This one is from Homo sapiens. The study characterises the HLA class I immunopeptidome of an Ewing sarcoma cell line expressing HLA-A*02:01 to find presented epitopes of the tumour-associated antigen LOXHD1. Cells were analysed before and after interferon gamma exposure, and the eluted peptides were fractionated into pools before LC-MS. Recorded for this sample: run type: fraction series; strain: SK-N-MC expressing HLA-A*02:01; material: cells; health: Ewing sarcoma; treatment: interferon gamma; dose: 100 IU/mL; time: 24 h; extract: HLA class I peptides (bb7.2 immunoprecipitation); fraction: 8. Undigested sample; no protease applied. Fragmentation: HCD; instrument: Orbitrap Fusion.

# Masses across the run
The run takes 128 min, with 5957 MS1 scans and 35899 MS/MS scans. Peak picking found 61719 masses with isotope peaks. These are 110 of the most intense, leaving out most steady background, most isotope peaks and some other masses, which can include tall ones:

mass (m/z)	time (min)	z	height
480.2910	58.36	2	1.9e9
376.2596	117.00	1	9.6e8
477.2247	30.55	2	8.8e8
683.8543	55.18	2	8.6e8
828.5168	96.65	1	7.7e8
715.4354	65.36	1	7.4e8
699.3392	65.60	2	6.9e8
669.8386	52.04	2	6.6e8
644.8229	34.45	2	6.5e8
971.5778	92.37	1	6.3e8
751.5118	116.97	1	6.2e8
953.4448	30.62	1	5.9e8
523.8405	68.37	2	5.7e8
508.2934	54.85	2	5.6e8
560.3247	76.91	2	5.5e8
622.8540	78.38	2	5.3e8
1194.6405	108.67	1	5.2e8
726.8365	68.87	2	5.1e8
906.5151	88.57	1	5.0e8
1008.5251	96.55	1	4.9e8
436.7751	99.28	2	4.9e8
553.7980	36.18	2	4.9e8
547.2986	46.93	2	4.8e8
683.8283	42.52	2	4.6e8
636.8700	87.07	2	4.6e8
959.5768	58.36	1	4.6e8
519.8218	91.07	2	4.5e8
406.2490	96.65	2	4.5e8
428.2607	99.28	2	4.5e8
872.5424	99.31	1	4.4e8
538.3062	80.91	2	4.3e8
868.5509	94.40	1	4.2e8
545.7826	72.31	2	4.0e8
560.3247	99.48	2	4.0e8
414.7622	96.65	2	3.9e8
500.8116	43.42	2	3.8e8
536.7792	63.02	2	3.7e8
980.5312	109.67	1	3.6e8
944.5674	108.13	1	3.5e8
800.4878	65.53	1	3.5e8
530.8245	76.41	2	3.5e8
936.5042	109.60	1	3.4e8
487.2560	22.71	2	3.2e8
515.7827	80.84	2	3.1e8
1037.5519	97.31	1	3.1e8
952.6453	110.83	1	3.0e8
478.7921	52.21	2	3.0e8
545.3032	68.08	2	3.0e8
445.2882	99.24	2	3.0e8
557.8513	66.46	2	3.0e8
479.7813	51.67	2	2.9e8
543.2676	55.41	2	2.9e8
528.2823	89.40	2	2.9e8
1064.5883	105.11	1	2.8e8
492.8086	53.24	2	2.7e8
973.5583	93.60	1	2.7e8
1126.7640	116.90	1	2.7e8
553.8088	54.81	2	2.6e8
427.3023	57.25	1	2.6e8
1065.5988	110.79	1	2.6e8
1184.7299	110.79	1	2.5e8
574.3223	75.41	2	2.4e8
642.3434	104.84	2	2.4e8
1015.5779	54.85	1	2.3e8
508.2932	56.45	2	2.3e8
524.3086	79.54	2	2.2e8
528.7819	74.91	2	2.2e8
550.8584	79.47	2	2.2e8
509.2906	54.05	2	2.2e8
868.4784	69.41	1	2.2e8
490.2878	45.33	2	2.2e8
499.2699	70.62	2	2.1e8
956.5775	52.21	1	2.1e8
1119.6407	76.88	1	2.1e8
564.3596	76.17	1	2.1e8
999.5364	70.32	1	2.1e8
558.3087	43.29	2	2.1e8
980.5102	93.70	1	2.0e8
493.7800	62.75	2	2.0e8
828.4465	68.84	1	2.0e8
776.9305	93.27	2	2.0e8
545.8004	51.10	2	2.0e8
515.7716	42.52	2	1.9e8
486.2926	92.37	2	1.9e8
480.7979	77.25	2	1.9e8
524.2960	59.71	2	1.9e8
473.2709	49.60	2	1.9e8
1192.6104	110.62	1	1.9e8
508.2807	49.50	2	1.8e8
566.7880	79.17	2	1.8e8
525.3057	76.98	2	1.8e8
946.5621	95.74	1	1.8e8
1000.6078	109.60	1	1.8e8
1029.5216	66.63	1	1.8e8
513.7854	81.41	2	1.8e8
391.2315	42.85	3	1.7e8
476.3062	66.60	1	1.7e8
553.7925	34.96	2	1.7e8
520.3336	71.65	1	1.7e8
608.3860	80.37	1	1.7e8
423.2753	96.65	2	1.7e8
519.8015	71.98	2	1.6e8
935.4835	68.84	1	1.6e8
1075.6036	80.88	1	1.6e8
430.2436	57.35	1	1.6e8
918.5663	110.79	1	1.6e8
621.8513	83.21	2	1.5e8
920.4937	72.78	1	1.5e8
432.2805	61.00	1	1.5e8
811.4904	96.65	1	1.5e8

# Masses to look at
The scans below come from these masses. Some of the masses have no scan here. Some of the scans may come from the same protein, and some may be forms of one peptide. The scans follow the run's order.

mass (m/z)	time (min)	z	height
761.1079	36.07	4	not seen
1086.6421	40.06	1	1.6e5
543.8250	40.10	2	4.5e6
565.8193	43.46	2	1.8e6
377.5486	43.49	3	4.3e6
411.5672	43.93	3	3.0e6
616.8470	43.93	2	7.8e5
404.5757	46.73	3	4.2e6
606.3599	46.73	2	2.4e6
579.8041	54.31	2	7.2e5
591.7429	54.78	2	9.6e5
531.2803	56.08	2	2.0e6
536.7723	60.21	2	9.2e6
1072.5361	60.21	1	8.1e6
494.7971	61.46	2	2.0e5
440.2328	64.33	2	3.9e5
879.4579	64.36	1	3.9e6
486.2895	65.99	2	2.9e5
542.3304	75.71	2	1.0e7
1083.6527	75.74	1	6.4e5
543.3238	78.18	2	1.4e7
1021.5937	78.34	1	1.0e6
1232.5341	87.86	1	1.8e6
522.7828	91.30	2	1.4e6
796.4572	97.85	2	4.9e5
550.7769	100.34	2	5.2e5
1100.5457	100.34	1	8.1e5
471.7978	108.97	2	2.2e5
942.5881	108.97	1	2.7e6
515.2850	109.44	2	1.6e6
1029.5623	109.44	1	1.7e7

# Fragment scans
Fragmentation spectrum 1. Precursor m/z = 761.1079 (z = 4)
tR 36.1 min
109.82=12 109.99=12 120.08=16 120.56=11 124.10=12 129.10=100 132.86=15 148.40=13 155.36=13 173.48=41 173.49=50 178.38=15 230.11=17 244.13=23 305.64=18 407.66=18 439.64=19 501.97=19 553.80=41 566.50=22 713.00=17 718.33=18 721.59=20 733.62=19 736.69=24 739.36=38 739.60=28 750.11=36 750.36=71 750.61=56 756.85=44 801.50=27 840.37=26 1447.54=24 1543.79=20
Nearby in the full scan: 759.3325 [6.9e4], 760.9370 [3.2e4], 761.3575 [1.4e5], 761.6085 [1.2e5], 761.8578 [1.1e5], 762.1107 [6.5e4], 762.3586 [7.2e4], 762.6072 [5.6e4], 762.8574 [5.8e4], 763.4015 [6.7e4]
Top candidate: no peptide assigned

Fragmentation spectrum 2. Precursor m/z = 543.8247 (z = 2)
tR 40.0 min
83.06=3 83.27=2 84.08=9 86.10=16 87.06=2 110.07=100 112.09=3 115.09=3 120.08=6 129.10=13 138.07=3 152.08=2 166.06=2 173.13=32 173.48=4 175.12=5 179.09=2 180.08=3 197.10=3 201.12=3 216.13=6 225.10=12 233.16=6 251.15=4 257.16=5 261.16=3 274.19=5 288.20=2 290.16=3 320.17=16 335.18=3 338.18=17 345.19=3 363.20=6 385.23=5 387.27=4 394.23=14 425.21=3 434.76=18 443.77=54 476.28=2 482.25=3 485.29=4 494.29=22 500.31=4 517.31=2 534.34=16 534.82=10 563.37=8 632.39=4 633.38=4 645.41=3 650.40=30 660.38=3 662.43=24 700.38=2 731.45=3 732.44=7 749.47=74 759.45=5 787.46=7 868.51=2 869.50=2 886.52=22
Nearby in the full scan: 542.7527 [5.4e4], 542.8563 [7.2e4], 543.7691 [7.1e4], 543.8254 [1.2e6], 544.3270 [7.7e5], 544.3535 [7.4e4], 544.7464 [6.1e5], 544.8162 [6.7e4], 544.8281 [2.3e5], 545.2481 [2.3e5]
Top candidate: SLHSKFIRV
Confidence in the match: near certain, 99%
Source protein: Forkhead box protein O1 (FOXO1, Q12778)
Fragment assignments:
mz,ion
84.08,imm(K-NH3)
86.10,imm(L/I)
110.07,imm(H)
112.09,imm(R-NH3)
120.08,imm(F)
173.13,a2
197.10,internal HS-CO
201.12,b2
216.13,internal SK
225.10,internal HS
233.16,internal FI-CO
251.15,internal LH
257.16,y2-NH3
261.16,internal FI
274.19,y2
320.17,b3-H2O
338.18,b3
345.19,internal SKF-H2O
363.20,internal SKF
387.27,y3
425.21,b4
434.76,y7-H2O++
443.77,y7++
476.28,b8-H2O++
485.29,b8++
500.31,y8++
534.34,y4
534.82,precursor-H2O++
645.41,y5-NH3
662.43,y5
700.38,b6
731.45,y6-H2O
732.44,y6-NH3
749.47,y6
868.51,y7-H2O
869.50,y7-NH3
886.52,y7

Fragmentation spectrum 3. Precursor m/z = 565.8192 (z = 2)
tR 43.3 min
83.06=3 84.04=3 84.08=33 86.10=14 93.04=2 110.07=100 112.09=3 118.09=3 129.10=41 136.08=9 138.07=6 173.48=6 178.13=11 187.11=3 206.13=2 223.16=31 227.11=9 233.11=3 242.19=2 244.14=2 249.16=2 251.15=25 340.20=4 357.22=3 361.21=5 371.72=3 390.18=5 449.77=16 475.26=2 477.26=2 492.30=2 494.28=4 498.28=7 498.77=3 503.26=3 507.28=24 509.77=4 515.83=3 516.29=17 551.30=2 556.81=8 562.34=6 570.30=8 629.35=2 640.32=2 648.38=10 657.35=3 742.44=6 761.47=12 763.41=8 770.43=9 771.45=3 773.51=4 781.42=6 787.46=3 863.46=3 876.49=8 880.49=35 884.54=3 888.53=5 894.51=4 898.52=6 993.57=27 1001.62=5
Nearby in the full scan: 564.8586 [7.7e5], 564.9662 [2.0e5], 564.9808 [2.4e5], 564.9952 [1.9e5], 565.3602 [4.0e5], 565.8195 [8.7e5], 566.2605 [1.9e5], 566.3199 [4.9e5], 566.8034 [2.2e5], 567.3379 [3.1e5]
Top candidate: HLSRYLKDV
Confidence in the match: near certain, 99%
Source protein: BOS complex subunit NCLN (NCLN, Q969V3)
Fragment assignments:
mz,ion
84.08,imm(K-NH3)
86.10,imm(L/I)
110.07,imm(H)
112.09,imm(R-NH3)
118.09,y1
136.08,imm(Y)
223.16,a2
233.11,y2
242.19,internal LK
244.14,internal SR
251.15,b2
357.22,internal LSR
361.21,y3
449.77,b7++
477.26,b4-NH3
494.28,b4
498.28,b8-H2O++
498.77,b8-NH3++
507.28,b8++
556.81,precursor-H2O++
629.35,a5
640.32,b5-NH3
657.35,b5
742.44,a6
770.43,b6
863.46,y7-NH3
880.49,y7
898.52,b7
993.57,y8

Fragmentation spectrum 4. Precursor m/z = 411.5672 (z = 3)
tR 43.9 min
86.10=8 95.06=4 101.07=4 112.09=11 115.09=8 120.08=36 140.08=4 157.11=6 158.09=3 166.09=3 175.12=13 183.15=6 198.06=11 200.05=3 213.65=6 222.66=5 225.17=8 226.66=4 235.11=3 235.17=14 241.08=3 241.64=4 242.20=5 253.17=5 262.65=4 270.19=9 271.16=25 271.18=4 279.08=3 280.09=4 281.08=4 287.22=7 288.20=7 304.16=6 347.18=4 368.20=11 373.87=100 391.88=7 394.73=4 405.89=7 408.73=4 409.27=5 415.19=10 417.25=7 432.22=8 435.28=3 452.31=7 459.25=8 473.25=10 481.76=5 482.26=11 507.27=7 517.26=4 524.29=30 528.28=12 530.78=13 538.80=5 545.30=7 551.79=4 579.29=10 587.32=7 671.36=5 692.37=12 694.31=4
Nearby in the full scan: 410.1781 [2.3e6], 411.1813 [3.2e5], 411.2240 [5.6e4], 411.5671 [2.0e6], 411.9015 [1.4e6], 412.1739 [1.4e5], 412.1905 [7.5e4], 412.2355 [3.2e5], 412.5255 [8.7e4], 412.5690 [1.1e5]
Top candidate: RLRDFQERL
Confidence in the match: near certain, 99%
Source protein: Rho guanine nucleotide exchange factor 18 (ARHGEF18, Q6ZSZ5)
Fragment assignments:
mz,ion
86.10,imm(L/I)
101.07,imm(Q)
112.09,imm(R-NH3)
120.08,imm(F)
213.65,b3++
242.20,a2
253.17,b2-NH3
262.65,b4-NH3++
270.19,b2
271.16,b4++
271.18,y2-NH3
288.20,y2
405.89,precursor-NH3+++
408.73,b6++
409.27,b3-NH3
417.25,y3
473.25,b7++
482.26,y7++
524.29,b4-NH3
528.28,y4-NH3
538.80,y8++
545.30,y4
671.36,b5-NH3
692.37,y5

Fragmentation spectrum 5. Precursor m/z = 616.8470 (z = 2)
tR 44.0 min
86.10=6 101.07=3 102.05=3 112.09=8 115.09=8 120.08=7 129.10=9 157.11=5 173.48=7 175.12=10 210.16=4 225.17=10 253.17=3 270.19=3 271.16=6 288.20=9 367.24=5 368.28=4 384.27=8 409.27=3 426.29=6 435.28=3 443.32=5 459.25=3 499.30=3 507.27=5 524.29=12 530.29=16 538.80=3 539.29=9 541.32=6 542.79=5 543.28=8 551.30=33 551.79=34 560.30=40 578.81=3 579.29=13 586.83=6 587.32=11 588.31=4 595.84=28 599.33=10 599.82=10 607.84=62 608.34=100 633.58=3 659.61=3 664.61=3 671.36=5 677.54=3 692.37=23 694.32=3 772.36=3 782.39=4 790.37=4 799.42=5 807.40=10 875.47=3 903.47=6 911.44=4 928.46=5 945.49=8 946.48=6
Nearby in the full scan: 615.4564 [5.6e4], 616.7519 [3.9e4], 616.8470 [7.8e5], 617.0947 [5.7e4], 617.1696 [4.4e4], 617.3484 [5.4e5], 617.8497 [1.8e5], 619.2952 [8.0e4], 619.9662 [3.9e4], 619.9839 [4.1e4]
Same neutral mass as scan 4, at another charge and at about the same time. Shared peaks include that scan's b2, b4++, y2, y5 and y8++.
Top candidate: RLRDFQERL
Confidence in the match: near certain, 99%
Source protein: Rho guanine nucleotide exchange factor 18 (ARHGEF18, Q6ZSZ5)
Fragment assignments:
mz,ion
86.10,imm(L/I)
101.07,imm(Q)
102.05,imm(E)
112.09,imm(R-NH3)
120.08,imm(F)
253.17,b2-NH3
270.19,b2
271.16,b4++
288.20,y2
409.27,b3-NH3
426.29,b3
524.29,b4-NH3
538.80,y8++
541.32,b4
542.79,b8-NH3++
551.30,b8++
607.84,precursor-H2O++
608.34,precursor-NH3++
671.36,b5-NH3
692.37,y5
790.37,y6-NH3
799.42,b6-NH3
807.40,y6
928.46,b7-NH3
945.49,b7
946.48,y7-NH3

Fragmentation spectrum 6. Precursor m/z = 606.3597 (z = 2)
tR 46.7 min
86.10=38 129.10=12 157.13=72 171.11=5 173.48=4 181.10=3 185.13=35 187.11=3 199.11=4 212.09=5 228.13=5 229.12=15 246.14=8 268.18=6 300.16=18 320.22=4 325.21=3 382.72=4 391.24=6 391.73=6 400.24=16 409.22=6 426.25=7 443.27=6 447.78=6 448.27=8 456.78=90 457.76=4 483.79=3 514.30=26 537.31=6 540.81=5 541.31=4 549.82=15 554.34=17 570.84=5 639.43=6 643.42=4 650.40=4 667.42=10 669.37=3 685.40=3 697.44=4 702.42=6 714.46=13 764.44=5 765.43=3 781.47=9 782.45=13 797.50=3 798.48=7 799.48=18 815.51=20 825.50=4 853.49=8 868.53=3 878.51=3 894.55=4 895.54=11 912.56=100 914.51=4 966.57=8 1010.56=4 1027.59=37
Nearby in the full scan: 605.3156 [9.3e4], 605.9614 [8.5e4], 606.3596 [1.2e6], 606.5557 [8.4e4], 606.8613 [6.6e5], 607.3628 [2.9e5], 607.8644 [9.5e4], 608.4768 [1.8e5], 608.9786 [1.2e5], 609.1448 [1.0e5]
Top candidate: ALDPTARKINL
Confidence in the match: near certain, 99%
Source protein: ATP-dependent RNA helicase DDX54 (DDX54, Q8TDD1)
Fragment assignments:
mz,ion
86.10,imm(L/I)
157.13,a2
171.11,internal PT-CO
181.10,internal PT-H2O
185.13,b2
199.11,internal PT
228.13,y2-H2O
229.12,y2-NH3
246.14,y2
300.16,b3
426.25,internal PTAR
447.78,y8-H2O++
448.27,y8-NH3++
456.78,y8++
483.79,b9++
514.30,y9++
540.81,b10++
554.34,internal PTARK
570.84,y10++
643.42,y5
667.42,internal PTARKI
697.44,y6-NH3
714.46,y6
797.50,y7-H2O
798.48,y7-NH3
815.51,y7
825.50,a8
853.49,b8
894.55,y8-H2O
895.54,y8-NH3
912.56,y8
966.57,b9
1010.56,y9-NH3
1027.59,y9

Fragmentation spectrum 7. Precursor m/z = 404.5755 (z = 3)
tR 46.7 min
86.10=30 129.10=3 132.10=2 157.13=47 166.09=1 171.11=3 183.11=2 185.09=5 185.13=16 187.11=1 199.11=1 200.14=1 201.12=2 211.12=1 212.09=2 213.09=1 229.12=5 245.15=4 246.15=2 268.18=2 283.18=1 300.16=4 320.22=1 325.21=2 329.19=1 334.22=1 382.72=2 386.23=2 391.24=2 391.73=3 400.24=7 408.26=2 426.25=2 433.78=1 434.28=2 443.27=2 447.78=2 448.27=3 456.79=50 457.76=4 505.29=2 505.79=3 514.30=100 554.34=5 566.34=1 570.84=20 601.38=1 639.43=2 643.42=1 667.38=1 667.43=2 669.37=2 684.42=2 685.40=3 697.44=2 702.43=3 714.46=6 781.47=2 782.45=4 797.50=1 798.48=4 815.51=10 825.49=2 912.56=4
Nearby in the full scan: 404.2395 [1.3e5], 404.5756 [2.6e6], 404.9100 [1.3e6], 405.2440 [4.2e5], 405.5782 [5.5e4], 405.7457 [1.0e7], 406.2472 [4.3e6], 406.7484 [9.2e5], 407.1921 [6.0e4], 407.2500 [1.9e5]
Same neutral mass as scan 6, in a different charge state and at about the same time. Shared peaks include scan 6's y2, y5, y6, y7, y8, y8++, y9++ and y10++.
Top candidate: ALDPTARKINL
Confidence in the match: near certain, 99%
Source protein: ATP-dependent RNA helicase DDX54 (DDX54, Q8TDD1)
Fragment assignments:
mz,ion
86.10,imm(L/I)
132.10,y1
157.13,a2
171.11,internal PT-CO
185.09,internal DP-CO
185.13,b2
199.11,internal PT
213.09,internal DP
229.12,y2-NH3
246.15,y2
300.16,b3
329.19,internal TAR
408.26,y7++
426.25,internal PTAR
447.78,y8-H2O++
448.27,y8-NH3++
456.79,y8++
505.29,y9-H2O++
505.79,y9-NH3++
514.30,y9++
554.34,internal PTARK
570.84,y10++
643.42,y5
667.43,internal PTARKI
697.44,y6-NH3
714.46,y6
797.50,y7-H2O
798.48,y7-NH3
815.51,y7
912.56,y8

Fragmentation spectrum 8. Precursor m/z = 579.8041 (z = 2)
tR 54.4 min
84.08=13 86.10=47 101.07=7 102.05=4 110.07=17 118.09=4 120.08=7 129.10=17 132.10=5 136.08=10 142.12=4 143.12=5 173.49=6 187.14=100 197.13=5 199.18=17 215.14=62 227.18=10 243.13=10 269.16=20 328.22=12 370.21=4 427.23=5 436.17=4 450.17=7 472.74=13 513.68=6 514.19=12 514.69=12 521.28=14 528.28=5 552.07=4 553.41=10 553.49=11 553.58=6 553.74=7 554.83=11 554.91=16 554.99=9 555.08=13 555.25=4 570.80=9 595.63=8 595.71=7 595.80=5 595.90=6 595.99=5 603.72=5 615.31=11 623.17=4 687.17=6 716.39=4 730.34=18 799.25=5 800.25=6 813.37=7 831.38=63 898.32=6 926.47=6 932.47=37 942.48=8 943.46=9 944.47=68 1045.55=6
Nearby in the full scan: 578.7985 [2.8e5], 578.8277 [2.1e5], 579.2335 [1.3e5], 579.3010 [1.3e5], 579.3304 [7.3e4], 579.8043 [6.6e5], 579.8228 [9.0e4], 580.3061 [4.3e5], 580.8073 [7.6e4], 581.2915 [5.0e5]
Top candidate: TLITDSTGTHL
Confidence in the match: near certain, 99%
Source protein: Myocardin-related transcription factor A (MRTFA, Q969V6)
Fragment assignments:
mz,ion
86.10,imm(L/I)
110.07,imm(H)
132.10,y1
187.14,a2
197.13,b2-H2O
199.18,internal LI-CO
215.14,b2
227.18,internal LI
269.16,y2
328.22,b3
370.21,y3
427.23,y4
472.74,y9++
528.28,y5
570.80,precursor-H2O++
615.31,y6
730.34,y7
813.37,y8-H2O
831.38,y8
944.47,y9

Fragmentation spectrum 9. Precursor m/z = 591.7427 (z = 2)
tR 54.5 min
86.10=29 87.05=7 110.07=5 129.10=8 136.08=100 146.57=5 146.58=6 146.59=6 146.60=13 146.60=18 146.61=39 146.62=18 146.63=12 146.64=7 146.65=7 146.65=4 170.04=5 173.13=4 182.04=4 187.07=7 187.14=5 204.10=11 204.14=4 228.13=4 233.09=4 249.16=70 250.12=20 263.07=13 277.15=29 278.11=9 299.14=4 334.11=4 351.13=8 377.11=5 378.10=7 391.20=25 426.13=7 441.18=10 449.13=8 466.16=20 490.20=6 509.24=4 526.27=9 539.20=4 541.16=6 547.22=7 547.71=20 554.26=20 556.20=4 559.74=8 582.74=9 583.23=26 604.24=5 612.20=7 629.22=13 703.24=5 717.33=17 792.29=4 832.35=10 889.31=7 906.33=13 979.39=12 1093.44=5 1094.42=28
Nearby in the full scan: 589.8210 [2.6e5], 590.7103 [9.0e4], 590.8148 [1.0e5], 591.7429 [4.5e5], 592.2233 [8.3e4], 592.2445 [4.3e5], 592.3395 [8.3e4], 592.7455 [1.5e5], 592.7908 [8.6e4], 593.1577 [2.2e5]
Top candidate: YINYYDM(ox)NA
Confidence in the match: near certain, 99%
Source protein: Macrophage migration inhibitory factor (MIF, P14174)
Fragment assignments:
mz,ion
86.10,imm(L/I)
87.05,imm(N)
136.08,imm(Y)
187.07,y2-NH3
204.10,y2
228.13,internal IN
249.16,a2
250.12,internal NY-CO
263.07,internal DM(ox)
277.15,b2
278.11,internal NY
334.11,y3-NH3
351.13,y3
377.11,internal DM(ox)N
391.20,b3
426.13,internal YDM(ox)
441.18,internal NYY
449.13,y4-NH3
466.16,y4
526.27,a4
554.26,b4
556.20,internal NYYD
559.74,precursor-CH4SO++
582.74,precursor-H2O++
583.23,precursor-NH3++
612.20,y5-NH3
629.22,y5
717.33,b5
792.29,y6
832.35,b6
889.31,y7-NH3
906.33,y7
979.39,b7
1093.44,b8

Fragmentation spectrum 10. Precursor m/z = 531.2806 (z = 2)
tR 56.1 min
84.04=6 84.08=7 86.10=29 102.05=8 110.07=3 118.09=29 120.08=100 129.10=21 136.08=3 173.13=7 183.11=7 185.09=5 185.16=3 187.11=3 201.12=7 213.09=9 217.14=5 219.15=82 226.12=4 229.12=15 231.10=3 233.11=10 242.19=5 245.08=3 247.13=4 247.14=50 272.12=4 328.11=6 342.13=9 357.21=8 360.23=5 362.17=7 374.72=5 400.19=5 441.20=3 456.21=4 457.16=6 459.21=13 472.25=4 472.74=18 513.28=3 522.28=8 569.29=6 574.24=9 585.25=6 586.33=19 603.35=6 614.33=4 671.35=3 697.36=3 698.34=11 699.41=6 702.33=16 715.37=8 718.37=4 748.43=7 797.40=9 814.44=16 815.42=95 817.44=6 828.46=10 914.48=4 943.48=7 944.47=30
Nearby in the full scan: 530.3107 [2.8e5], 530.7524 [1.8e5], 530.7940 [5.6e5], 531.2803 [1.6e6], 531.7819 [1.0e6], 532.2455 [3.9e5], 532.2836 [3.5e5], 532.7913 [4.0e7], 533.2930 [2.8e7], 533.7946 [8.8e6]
Top candidate: FVIKDPDEV
Confidence in the match: near certain, 99%
Source protein: ETS domain-containing transcription factor ERF-like (ERFL, A0A1W2PQ73) (or a close relative)
Fragment assignments:
mz,ion
84.04,imm(E-H2O)
84.08,imm(K-NH3)
86.10,imm(L/I)
102.05,imm(E)
118.09,y1
120.08,imm(F)
185.09,internal DP-CO
213.09,internal DP
219.15,a2
229.12,y2-H2O
242.19,internal IK
245.08,internal DE
247.13,y2
247.14,b2
328.11,internal DPD
342.13,internal PDE
357.21,internal IKD
360.23,b3
441.20,y4-H2O
456.21,internal KDPD
457.16,internal DPDE
459.21,y4
472.74,b8++
522.28,precursor-H2O++
574.24,y5
603.35,b5
702.33,y6
797.40,y7-H2O
914.48,y8
944.47,b8
Looks chimeric with: FVDLPTRNV/2 at m/z 530.79, with b3 362.17, y5 586.33, y6 699.41, y7 814.44

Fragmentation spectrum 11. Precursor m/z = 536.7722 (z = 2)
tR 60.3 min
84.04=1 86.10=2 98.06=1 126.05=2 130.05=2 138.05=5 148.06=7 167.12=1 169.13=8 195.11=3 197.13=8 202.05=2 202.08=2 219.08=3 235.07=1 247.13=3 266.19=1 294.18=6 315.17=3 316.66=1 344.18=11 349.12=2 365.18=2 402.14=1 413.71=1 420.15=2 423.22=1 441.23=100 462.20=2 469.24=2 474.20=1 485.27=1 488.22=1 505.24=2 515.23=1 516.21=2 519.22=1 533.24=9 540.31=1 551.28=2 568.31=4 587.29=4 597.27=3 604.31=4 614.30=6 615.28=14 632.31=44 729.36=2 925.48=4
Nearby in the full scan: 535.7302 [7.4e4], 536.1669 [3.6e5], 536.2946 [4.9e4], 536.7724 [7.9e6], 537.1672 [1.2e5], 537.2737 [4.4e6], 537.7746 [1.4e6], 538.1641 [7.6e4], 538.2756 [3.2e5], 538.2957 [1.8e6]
Top candidate: AM(ox)SNLVPPVE
Confidence in the match: near certain, 99%
Source protein: Guanine nucleotide-binding protein G(s) subunit alpha isoforms short (GNAS, P63092)
Fragment assignments:
mz,ion
84.04,imm(E-H2O)
86.10,imm(L/I)
130.05,y1-H2O
148.06,y1
167.12,internal PP-CO
169.13,internal VP-CO
195.11,internal PP
197.13,internal VP
202.08,internal SN
219.08,b2
235.07,internal M(ox)S
247.13,y2
294.18,internal VPP
315.17,internal SNL
344.18,y3
349.12,internal M(ox)SN
402.14,b4-H2O
420.15,b4
423.22,y4-H2O
441.23,y4
462.20,internal M(ox)SNL
469.24,b5-CH4SO
505.24,a5
515.23,b5-H2O
516.21,b5-NH3
533.24,b5
540.31,y5
568.31,b6-CH4SO
604.31,a6
614.30,b6-H2O
615.28,b6-NH3
632.31,b6
729.36,b7
925.48,b9

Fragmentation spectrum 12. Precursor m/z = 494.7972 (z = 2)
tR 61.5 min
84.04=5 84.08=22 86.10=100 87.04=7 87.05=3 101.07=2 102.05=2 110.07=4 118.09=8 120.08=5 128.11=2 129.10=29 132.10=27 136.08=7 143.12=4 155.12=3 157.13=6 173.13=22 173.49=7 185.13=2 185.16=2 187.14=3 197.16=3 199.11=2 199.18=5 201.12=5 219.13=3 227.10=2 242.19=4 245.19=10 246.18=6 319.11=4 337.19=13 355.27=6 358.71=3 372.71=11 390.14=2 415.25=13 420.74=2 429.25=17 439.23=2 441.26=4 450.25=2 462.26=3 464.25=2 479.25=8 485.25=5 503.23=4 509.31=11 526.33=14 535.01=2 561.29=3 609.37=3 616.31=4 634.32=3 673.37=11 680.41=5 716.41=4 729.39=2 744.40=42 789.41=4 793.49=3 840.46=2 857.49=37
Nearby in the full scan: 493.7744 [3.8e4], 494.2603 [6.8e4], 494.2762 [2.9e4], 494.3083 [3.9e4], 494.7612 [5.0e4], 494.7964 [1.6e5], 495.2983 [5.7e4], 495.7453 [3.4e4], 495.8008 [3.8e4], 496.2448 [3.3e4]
Top candidate: KLIGNM(ox)ALL
Confidence in the match: near certain, 99%
Source protein: Actin-related protein 2/3 complex subunit 3 (ARPC3, O15145)
Fragment assignments:
mz,ion
84.08,imm(K-NH3)
86.10,imm(L/I)
87.05,imm(N)
132.10,y1
157.13,internal AL-CO
185.13,internal AL
242.19,b2
245.19,y2
319.11,internal GNM(ox)
337.19,b6++
355.27,b3
372.71,b7++
390.14,internal GNM(ox)A
429.25,b8++
509.31,b5-NH3
526.33,b5
609.37,b6-CH4SO
634.32,y6
673.37,b6
680.41,b7-CH4SO
716.41,a7
744.40,b7
793.49,b8-CH4SO
840.46,b8-NH3
857.49,b8

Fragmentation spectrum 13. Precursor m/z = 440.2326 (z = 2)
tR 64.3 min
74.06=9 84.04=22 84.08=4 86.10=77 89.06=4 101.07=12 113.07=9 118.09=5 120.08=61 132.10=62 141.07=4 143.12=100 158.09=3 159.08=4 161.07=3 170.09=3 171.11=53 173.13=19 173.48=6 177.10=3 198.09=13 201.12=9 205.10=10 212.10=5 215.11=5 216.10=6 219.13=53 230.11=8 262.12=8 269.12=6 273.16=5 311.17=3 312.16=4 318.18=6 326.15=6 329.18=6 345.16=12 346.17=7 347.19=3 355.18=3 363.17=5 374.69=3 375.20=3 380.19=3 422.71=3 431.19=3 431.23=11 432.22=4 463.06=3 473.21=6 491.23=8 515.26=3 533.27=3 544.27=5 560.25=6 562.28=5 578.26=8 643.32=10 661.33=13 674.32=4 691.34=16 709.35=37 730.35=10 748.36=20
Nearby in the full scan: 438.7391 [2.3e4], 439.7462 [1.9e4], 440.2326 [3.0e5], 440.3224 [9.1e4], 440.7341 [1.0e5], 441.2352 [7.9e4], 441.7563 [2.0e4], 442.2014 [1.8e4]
Top candidate: AVFGGTQSL
Confidence in the match: near certain, 99%
Source protein: Methylmalonyl-CoA mutase, mitochondrial (MMUT, P22033)
Fragment assignments:
mz,ion
74.06,imm(T)
84.04,imm(Q-NH3)
86.10,imm(L/I)
101.07,imm(Q)
120.08,imm(F)
132.10,y1
141.07,internal GT-H2O
143.12,a2
159.08,internal GT
171.11,b2
177.10,internal FG-CO
198.09,internal QS-H2O
201.12,y2-H2O
205.10,internal FG
212.10,internal TQ-H2O
216.10,internal QS
219.13,y2
230.11,internal TQ
262.12,internal FGG
318.18,b3
329.18,y3-H2O
347.19,y3
363.17,internal FGGT
375.20,b4
431.23,precursor-H2O++
432.22,b5
515.26,b6-H2O
533.27,b6
544.27,y6-H2O
562.28,y6
643.32,b7-H2O
661.33,b7
691.34,y7-H2O
709.35,y7
730.35,b8-H2O
748.36,b8

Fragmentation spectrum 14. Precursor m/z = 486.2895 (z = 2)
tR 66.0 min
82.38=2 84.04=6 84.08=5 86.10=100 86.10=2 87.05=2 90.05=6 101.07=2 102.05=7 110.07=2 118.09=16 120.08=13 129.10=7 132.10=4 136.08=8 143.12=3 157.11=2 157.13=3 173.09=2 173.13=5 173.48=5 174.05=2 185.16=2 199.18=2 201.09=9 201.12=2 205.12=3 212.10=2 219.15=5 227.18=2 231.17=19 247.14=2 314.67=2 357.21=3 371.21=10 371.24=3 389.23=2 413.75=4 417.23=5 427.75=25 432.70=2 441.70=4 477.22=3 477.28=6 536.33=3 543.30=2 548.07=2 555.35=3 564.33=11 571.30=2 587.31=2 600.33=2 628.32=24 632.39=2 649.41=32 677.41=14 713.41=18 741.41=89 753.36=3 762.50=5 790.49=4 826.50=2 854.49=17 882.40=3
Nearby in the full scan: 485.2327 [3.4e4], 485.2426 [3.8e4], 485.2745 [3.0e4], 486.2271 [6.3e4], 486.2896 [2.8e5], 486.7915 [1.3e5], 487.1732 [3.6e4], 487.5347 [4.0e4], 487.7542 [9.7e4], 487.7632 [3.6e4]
Top candidate: RM(ox)LPGGLLV
Confidence in the match: near certain, 99%
Source protein: Protein odr-4 homolog (ODR4, Q5SWX8)
Fragment assignments:
mz,ion
86.10,imm(L/I)
118.09,y1
199.18,internal LL-CO
212.10,internal PGG
227.18,internal LL
231.17,y2
314.67,b6++
371.21,b7++
389.23,a3
417.23,b3
427.75,b8++
477.28,precursor-H2O++
543.30,a5
555.35,y6
564.33,b6-CH4SO
571.30,b5
600.33,a6
628.32,b6
677.41,b7-CH4SO
713.41,a7
741.41,b7
790.49,b8-CH4SO
826.50,a8
854.49,b8

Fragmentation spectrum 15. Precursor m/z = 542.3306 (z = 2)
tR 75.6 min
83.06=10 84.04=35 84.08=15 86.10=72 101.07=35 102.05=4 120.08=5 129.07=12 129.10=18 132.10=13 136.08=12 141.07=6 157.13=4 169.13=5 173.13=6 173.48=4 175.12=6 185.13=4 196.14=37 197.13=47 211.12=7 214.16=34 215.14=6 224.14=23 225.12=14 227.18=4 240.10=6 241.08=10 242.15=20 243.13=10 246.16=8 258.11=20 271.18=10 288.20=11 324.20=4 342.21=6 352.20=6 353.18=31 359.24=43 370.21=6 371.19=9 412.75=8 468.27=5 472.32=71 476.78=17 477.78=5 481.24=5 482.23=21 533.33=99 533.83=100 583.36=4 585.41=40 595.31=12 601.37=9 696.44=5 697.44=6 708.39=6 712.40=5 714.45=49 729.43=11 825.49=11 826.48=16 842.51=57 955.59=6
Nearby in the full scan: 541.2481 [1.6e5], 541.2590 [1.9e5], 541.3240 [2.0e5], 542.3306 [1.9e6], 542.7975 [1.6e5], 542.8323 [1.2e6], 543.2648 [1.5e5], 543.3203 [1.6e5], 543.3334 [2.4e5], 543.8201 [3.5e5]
Top candidate: QLQEIIARL
Confidence in the match: near certain, 99%
Source protein: ATP-dependent RNA helicase DDX54 (DDX54, Q8TDD1)
Fragment assignments:
mz,ion
84.04,imm(E-H2O)
86.10,imm(L/I)
101.07,a1
102.05,imm(E)
132.10,y1
157.13,internal IA-CO
185.13,internal IA
214.16,a2
215.14,internal EI-CO
224.14,b2-H2O
225.12,b2-NH3
227.18,internal II
240.10,internal QE-H2O
242.15,b2
243.13,internal EI
258.11,internal QE
271.18,y2-NH3
288.20,y2
342.21,a3
352.20,b3-H2O
353.18,b3-NH3
359.24,y3
370.21,b3
371.19,internal LQE
412.75,y7-H2O++
468.27,b8-NH3++
472.32,y4
476.78,b8++
481.24,b4-H2O
482.23,b4-NH3
533.33,precursor-H2O++
533.83,precursor-H2O++ iso1
585.41,y5
595.31,b5-NH3
696.44,y6-H2O
708.39,b6-NH3
714.45,y6
825.49,y7-NH3
842.51,y7
955.59,y8

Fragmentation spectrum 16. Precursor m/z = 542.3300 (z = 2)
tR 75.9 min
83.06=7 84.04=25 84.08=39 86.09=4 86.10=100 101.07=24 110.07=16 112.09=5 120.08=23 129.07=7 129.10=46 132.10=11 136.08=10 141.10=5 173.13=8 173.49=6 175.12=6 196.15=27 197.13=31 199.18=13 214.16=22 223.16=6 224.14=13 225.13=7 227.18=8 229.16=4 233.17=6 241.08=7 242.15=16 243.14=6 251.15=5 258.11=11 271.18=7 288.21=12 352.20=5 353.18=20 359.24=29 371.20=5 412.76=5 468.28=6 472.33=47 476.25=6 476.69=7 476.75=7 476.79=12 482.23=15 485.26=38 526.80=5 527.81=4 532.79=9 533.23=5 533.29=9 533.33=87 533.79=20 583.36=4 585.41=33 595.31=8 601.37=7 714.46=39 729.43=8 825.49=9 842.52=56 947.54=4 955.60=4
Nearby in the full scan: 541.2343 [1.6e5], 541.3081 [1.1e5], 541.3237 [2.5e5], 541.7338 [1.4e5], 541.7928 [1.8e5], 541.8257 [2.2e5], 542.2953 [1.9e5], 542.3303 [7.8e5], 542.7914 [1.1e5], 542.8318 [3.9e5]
Same precursor as scan 15 and at about the same time. Recurring here: that scan's y1, y2, y3, y4, y5, y6, y7 and y8.
Top candidate: QLQEIIARL
Confidence in the match: near certain, 99%
Source protein: ATP-dependent RNA helicase DDX54 (DDX54, Q8TDD1)
Fragment assignments:
mz,ion
84.04,imm(E-H2O)
86.10,imm(L/I)
101.07,a1
112.09,imm(R-NH3)
132.10,y1
199.18,internal II-CO
214.16,a2
224.14,b2-H2O
225.13,b2-NH3
227.18,internal II
242.15,b2
243.14,internal EI
258.11,internal QE
271.18,y2-NH3
288.21,y2
352.20,b3-H2O
353.18,b3-NH3
359.24,y3
371.20,internal LQE
412.76,y7-H2O++
468.28,b8-NH3++
472.33,y4
476.79,b8++
482.23,b4-NH3
533.33,precursor-H2O++
585.41,y5
595.31,b5-NH3
714.46,y6
825.49,y7-NH3
842.52,y7
955.60,y8

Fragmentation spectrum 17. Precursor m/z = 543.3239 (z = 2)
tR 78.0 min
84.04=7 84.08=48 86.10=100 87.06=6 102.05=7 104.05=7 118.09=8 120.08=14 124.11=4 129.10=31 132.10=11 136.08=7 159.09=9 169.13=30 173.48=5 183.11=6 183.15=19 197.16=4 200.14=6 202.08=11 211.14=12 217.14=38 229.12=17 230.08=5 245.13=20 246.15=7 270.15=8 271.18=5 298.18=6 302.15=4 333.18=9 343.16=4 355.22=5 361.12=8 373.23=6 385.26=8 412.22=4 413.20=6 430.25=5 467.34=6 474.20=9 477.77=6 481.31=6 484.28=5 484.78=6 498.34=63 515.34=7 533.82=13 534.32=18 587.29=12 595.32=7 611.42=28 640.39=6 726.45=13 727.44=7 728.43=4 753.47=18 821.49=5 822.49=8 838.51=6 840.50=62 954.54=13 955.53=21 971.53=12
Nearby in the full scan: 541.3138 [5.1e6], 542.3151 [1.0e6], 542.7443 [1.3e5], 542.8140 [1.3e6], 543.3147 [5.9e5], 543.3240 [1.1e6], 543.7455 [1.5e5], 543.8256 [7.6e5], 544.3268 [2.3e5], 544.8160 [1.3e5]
Top candidate: KMLGIPISNI
Confidence in the match: near certain, 99%
Source protein: Interferon-induced protein 44-like (IFI44L, Q53G44)
Fragment assignments:
mz,ion
84.08,imm(K-NH3)
86.10,imm(L/I)
87.06,imm(N)
104.05,imm(M)
132.10,y1
229.12,y2-NH3
246.15,y2
298.18,internal PIS
302.15,internal MLG
333.18,y3
355.22,b3-H2O
373.23,b3
412.22,internal PISN
430.25,b4
477.77,b9++
534.32,precursor-H2O++
640.39,b6
753.47,b7
822.49,b8-H2O
840.50,b8
954.54,b9
Looks chimeric with: IMNDIPIRL/2 at m/z 542.81, with b2 245.13, b4 474.20, y4 498.34, b5 587.29, y5 611.42, y6 726.45, y8 971.53

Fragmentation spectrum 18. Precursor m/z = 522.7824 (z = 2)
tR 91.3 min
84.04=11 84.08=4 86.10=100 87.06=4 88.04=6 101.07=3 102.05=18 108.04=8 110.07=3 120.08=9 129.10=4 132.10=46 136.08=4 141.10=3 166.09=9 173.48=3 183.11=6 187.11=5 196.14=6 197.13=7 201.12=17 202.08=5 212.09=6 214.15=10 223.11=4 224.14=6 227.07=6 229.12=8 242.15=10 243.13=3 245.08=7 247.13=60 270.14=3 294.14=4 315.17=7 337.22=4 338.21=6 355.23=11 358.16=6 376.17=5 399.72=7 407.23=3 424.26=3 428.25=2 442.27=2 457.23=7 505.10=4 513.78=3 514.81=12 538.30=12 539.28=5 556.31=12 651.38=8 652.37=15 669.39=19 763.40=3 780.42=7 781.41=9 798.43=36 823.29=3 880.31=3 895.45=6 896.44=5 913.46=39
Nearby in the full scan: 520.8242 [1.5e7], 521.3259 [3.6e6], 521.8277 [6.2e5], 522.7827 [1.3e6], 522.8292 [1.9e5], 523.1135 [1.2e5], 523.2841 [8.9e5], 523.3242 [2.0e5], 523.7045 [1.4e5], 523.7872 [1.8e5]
Top candidate: QLLSNLEDL
Confidence in the match: toss-up, 50%
Also possible: QLLSNLEDI (toss-up, 50%)
The sequence fits with Ile and with Leu.
Source protein: Coiled-coil domain-containing protein 28B (CCDC28B, Q9BUN5) (or a close relative)
Fragment assignments under the best match:
mz,ion
84.04,imm(E-H2O)
86.10,imm(L/I)
87.06,imm(N)
88.04,imm(D)
101.07,a1
102.05,imm(E)
132.10,y1
183.11,internal LS-H2O
201.12,internal LS
202.08,internal SN
214.15,a2
224.14,b2-H2O
227.07,internal ED-H2O
229.12,y2-H2O
242.15,b2
243.13,internal LE
245.08,internal ED
247.13,y2
315.17,internal LSN
337.22,b3-H2O
338.21,b3-NH3
355.23,b3
358.16,y3-H2O
376.17,y3
424.26,b4-H2O
428.25,internal LLSN
442.27,b4
513.78,precursor-H2O++
538.30,b5-H2O
539.28,b5-NH3
556.31,b5
651.38,b6-H2O
652.37,b6-NH3
669.39,b6
780.42,b7-H2O
781.41,b7-NH3
798.43,b7
895.45,b8-H2O
896.44,b8-NH3
913.46,b8

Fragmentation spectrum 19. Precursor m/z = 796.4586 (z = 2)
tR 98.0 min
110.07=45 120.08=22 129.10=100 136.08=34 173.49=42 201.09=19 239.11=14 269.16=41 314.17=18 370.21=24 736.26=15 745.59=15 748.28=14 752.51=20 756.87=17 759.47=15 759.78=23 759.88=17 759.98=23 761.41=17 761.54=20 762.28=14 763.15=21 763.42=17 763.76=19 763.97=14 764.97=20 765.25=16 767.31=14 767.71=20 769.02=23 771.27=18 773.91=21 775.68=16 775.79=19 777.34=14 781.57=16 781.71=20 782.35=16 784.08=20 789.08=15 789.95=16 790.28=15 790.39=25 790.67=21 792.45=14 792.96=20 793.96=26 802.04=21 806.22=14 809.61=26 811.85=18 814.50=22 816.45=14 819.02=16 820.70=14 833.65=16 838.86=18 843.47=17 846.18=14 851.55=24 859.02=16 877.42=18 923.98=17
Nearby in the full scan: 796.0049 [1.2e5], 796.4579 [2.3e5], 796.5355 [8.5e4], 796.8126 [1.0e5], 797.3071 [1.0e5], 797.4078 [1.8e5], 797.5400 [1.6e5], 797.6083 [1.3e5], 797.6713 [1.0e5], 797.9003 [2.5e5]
Top candidate: not identified

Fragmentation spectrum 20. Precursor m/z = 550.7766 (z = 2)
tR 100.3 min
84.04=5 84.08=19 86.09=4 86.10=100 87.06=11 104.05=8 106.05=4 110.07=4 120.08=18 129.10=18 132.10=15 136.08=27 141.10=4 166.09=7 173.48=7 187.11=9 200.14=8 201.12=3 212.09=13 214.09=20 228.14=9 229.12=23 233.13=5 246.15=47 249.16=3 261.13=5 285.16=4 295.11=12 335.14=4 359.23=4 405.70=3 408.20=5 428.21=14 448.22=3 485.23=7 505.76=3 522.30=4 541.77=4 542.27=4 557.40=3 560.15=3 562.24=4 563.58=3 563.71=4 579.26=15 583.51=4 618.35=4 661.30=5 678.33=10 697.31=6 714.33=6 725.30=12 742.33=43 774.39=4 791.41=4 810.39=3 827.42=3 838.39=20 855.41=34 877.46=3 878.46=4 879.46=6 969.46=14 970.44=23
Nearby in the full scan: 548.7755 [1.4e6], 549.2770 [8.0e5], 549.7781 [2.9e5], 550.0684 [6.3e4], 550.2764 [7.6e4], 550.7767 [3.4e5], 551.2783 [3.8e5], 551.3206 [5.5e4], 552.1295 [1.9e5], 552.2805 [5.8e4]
Top candidate: FM(ox)LGNYINL
Confidence in the match: near certain, 99%
Source protein: Interferon-induced protein 44-like (IFI44L, Q53G44)
Fragment assignments:
mz,ion
86.10,imm(L/I)
87.06,imm(N)
104.05,imm(M)
120.08,imm(F)
132.10,y1
136.08,imm(Y)
228.14,y2-H2O
229.12,y2-NH3
233.13,internal M(ox)L-CO
246.15,y2
261.13,internal M(ox)L
285.16,internal LGN
295.11,b2
335.14,internal GNY
359.23,y3
408.20,b3
448.22,internal LGNY
522.30,y4
541.77,precursor-H2O++
542.27,precursor-NH3++
562.24,b5-NH3
579.26,b5
678.33,b6-CH4SO
714.33,a6
725.30,b6-NH3
742.33,b6
791.41,b7-CH4SO
827.42,a7
838.39,b7-NH3
855.41,b7
969.46,b8

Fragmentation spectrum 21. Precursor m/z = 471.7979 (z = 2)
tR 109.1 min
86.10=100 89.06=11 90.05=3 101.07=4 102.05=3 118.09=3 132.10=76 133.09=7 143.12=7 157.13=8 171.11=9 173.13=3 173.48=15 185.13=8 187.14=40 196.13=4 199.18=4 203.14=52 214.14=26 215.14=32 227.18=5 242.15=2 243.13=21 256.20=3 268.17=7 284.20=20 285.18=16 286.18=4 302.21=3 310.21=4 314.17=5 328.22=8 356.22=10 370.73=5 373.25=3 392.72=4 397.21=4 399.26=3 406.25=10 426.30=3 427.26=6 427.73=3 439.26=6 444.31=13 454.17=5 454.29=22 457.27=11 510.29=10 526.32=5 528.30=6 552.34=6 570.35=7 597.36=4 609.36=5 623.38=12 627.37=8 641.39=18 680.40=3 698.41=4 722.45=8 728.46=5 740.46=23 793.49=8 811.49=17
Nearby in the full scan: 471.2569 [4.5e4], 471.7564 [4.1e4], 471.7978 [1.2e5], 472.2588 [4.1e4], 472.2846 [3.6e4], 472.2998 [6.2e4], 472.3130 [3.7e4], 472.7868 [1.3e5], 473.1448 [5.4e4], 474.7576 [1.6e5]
Top candidate: TILEIAVAL
Confidence in the match: near certain, 99%
Source protein: ATP synthase F(0) complex subunit a (MT-ATP6, P00846)
Fragment assignments:
mz,ion
86.10,imm(L/I)
102.05,imm(E)
132.10,y1
143.12,internal AV-CO
171.11,internal AV
185.13,y2-H2O
187.14,a2
199.18,internal IL-CO
203.14,y2
215.14,b2
227.18,internal IL
242.15,internal AVA
243.13,internal LE
284.20,y3-H2O
302.21,y3
310.21,b3-H2O
314.17,internal EIA
328.22,b3
356.22,internal ILE
373.25,y4
427.26,internal LEIA
439.26,b4-H2O
457.27,b4
552.34,b5-H2O
570.35,b5
597.36,y6-H2O
623.38,b6-H2O
641.39,b6
722.45,b7-H2O
728.46,y7
740.46,b7
793.49,b8-H2O
811.49,b8

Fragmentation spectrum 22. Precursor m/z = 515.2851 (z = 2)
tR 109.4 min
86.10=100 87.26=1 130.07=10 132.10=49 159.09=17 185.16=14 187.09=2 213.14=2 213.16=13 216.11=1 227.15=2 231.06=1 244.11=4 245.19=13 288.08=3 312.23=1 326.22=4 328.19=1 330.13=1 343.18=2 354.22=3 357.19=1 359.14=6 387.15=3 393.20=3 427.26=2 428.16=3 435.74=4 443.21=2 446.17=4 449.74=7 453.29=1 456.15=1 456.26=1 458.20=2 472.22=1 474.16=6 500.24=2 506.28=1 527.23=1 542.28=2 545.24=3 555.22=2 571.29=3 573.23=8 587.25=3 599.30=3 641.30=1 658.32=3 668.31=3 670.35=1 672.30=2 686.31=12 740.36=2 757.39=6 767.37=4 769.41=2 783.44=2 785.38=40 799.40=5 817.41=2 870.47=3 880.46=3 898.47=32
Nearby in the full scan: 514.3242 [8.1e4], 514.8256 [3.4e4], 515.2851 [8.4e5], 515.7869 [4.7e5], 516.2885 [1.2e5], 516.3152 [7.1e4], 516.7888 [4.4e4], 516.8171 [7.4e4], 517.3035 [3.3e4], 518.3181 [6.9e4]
Top candidate: VLVDDGWIL
Confidence in the match: near certain, 99%
Source protein: Prolyl endopeptidase-like (PREPL, Q4J6C6)
Fragment assignments:
mz,ion
86.10,imm(L/I)
132.10,y1
159.09,imm(W)
185.16,a2
213.16,b2
216.11,internal GW-CO
231.06,internal DD
244.11,internal GW
245.19,y2
288.08,internal DDG
312.23,b3
328.19,internal LVD
330.13,internal VDD
357.19,internal GWI
359.14,internal DGW
387.15,internal VDDG
427.26,b4
443.21,internal LVDD
472.22,internal DGWI
474.16,internal DDGW
506.28,precursor-H2O++
542.28,b5
599.30,b6
757.39,a7
767.37,b7-H2O
785.38,b7
799.40,y7-H2O
817.41,y7
870.47,a8
880.46,b8-H2O
898.47,b8

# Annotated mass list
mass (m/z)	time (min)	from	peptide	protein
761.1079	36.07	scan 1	unassigned	-
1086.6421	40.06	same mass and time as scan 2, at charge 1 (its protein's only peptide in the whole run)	SLHSKFIRV	FOXO1 (rests on one peptide)
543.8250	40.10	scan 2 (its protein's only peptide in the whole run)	SLHSKFIRV	FOXO1 (rests on one peptide)
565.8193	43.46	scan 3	HLSRYLKDV	NCLN
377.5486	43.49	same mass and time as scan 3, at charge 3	HLSRYLKDV	NCLN
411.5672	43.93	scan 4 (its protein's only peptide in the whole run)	RLRDFQERL	ARHGEF18 (rests on one peptide)
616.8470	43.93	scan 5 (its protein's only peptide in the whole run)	RLRDFQERL	ARHGEF18 (rests on one peptide)
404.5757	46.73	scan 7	ALDPTARKINL	DDX54
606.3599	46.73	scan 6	ALDPTARKINL	DDX54
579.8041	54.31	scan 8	TLITDSTGTHL	MRTFA
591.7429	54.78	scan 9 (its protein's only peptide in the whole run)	YINYYDM(ox)NA	MIF (rests on one peptide)
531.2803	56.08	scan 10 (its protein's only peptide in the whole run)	FVIKDPDEV	ERFL (or a close relative) (rests on one peptide)
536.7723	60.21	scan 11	AM(ox)SNLVPPVE	GNAS
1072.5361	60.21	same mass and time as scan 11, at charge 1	AM(ox)SNLVPPVE	GNAS
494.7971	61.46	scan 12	KLIGNM(ox)ALL	ARPC3
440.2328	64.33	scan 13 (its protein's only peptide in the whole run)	AVFGGTQSL	MMUT (rests on one peptide)
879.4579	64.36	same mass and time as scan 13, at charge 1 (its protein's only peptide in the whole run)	AVFGGTQSL	MMUT (rests on one peptide)
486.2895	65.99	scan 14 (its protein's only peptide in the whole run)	RM(ox)LPGGLLV	ODR4 (rests on one peptide)
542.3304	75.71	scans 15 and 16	QLQEIIARL	DDX54
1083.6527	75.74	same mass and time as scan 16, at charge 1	QLQEIIARL	DDX54
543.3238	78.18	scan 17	KMLGIPISNI	IFI44L
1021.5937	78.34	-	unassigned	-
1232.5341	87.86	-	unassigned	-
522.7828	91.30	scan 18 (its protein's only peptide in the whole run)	QLLSNLEDL (I or L uncertain)	CCDC28B (or a close relative) (rests on one peptide)
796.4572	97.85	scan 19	unassigned	-
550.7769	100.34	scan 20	FM(ox)LGNYINL	IFI44L
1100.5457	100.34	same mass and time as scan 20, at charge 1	FM(ox)LGNYINL	IFI44L
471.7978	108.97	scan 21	TILEIAVAL	MT-ATP6
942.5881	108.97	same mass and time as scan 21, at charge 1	TILEIAVAL	MT-ATP6
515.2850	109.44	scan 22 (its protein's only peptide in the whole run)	VLVDDGWIL	PREPL (rests on one peptide)
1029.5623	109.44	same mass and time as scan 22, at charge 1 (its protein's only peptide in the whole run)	VLVDDGWIL	PREPL (rests on one peptide)

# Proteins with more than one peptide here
- Scans 6, 7, 15 and 16: 2 peptides of ATP-dependent RNA helicase DDX54 (DDX54, Q8TDD1). These scans cover residues 260-268 and 371-381 of its 881 residues.
- Scans 17 and 20: 2 peptides of Interferon-induced protein 44-like (IFI44L, Q53G44). These scans cover residues 64-72 and 389-398 of its 452 residues.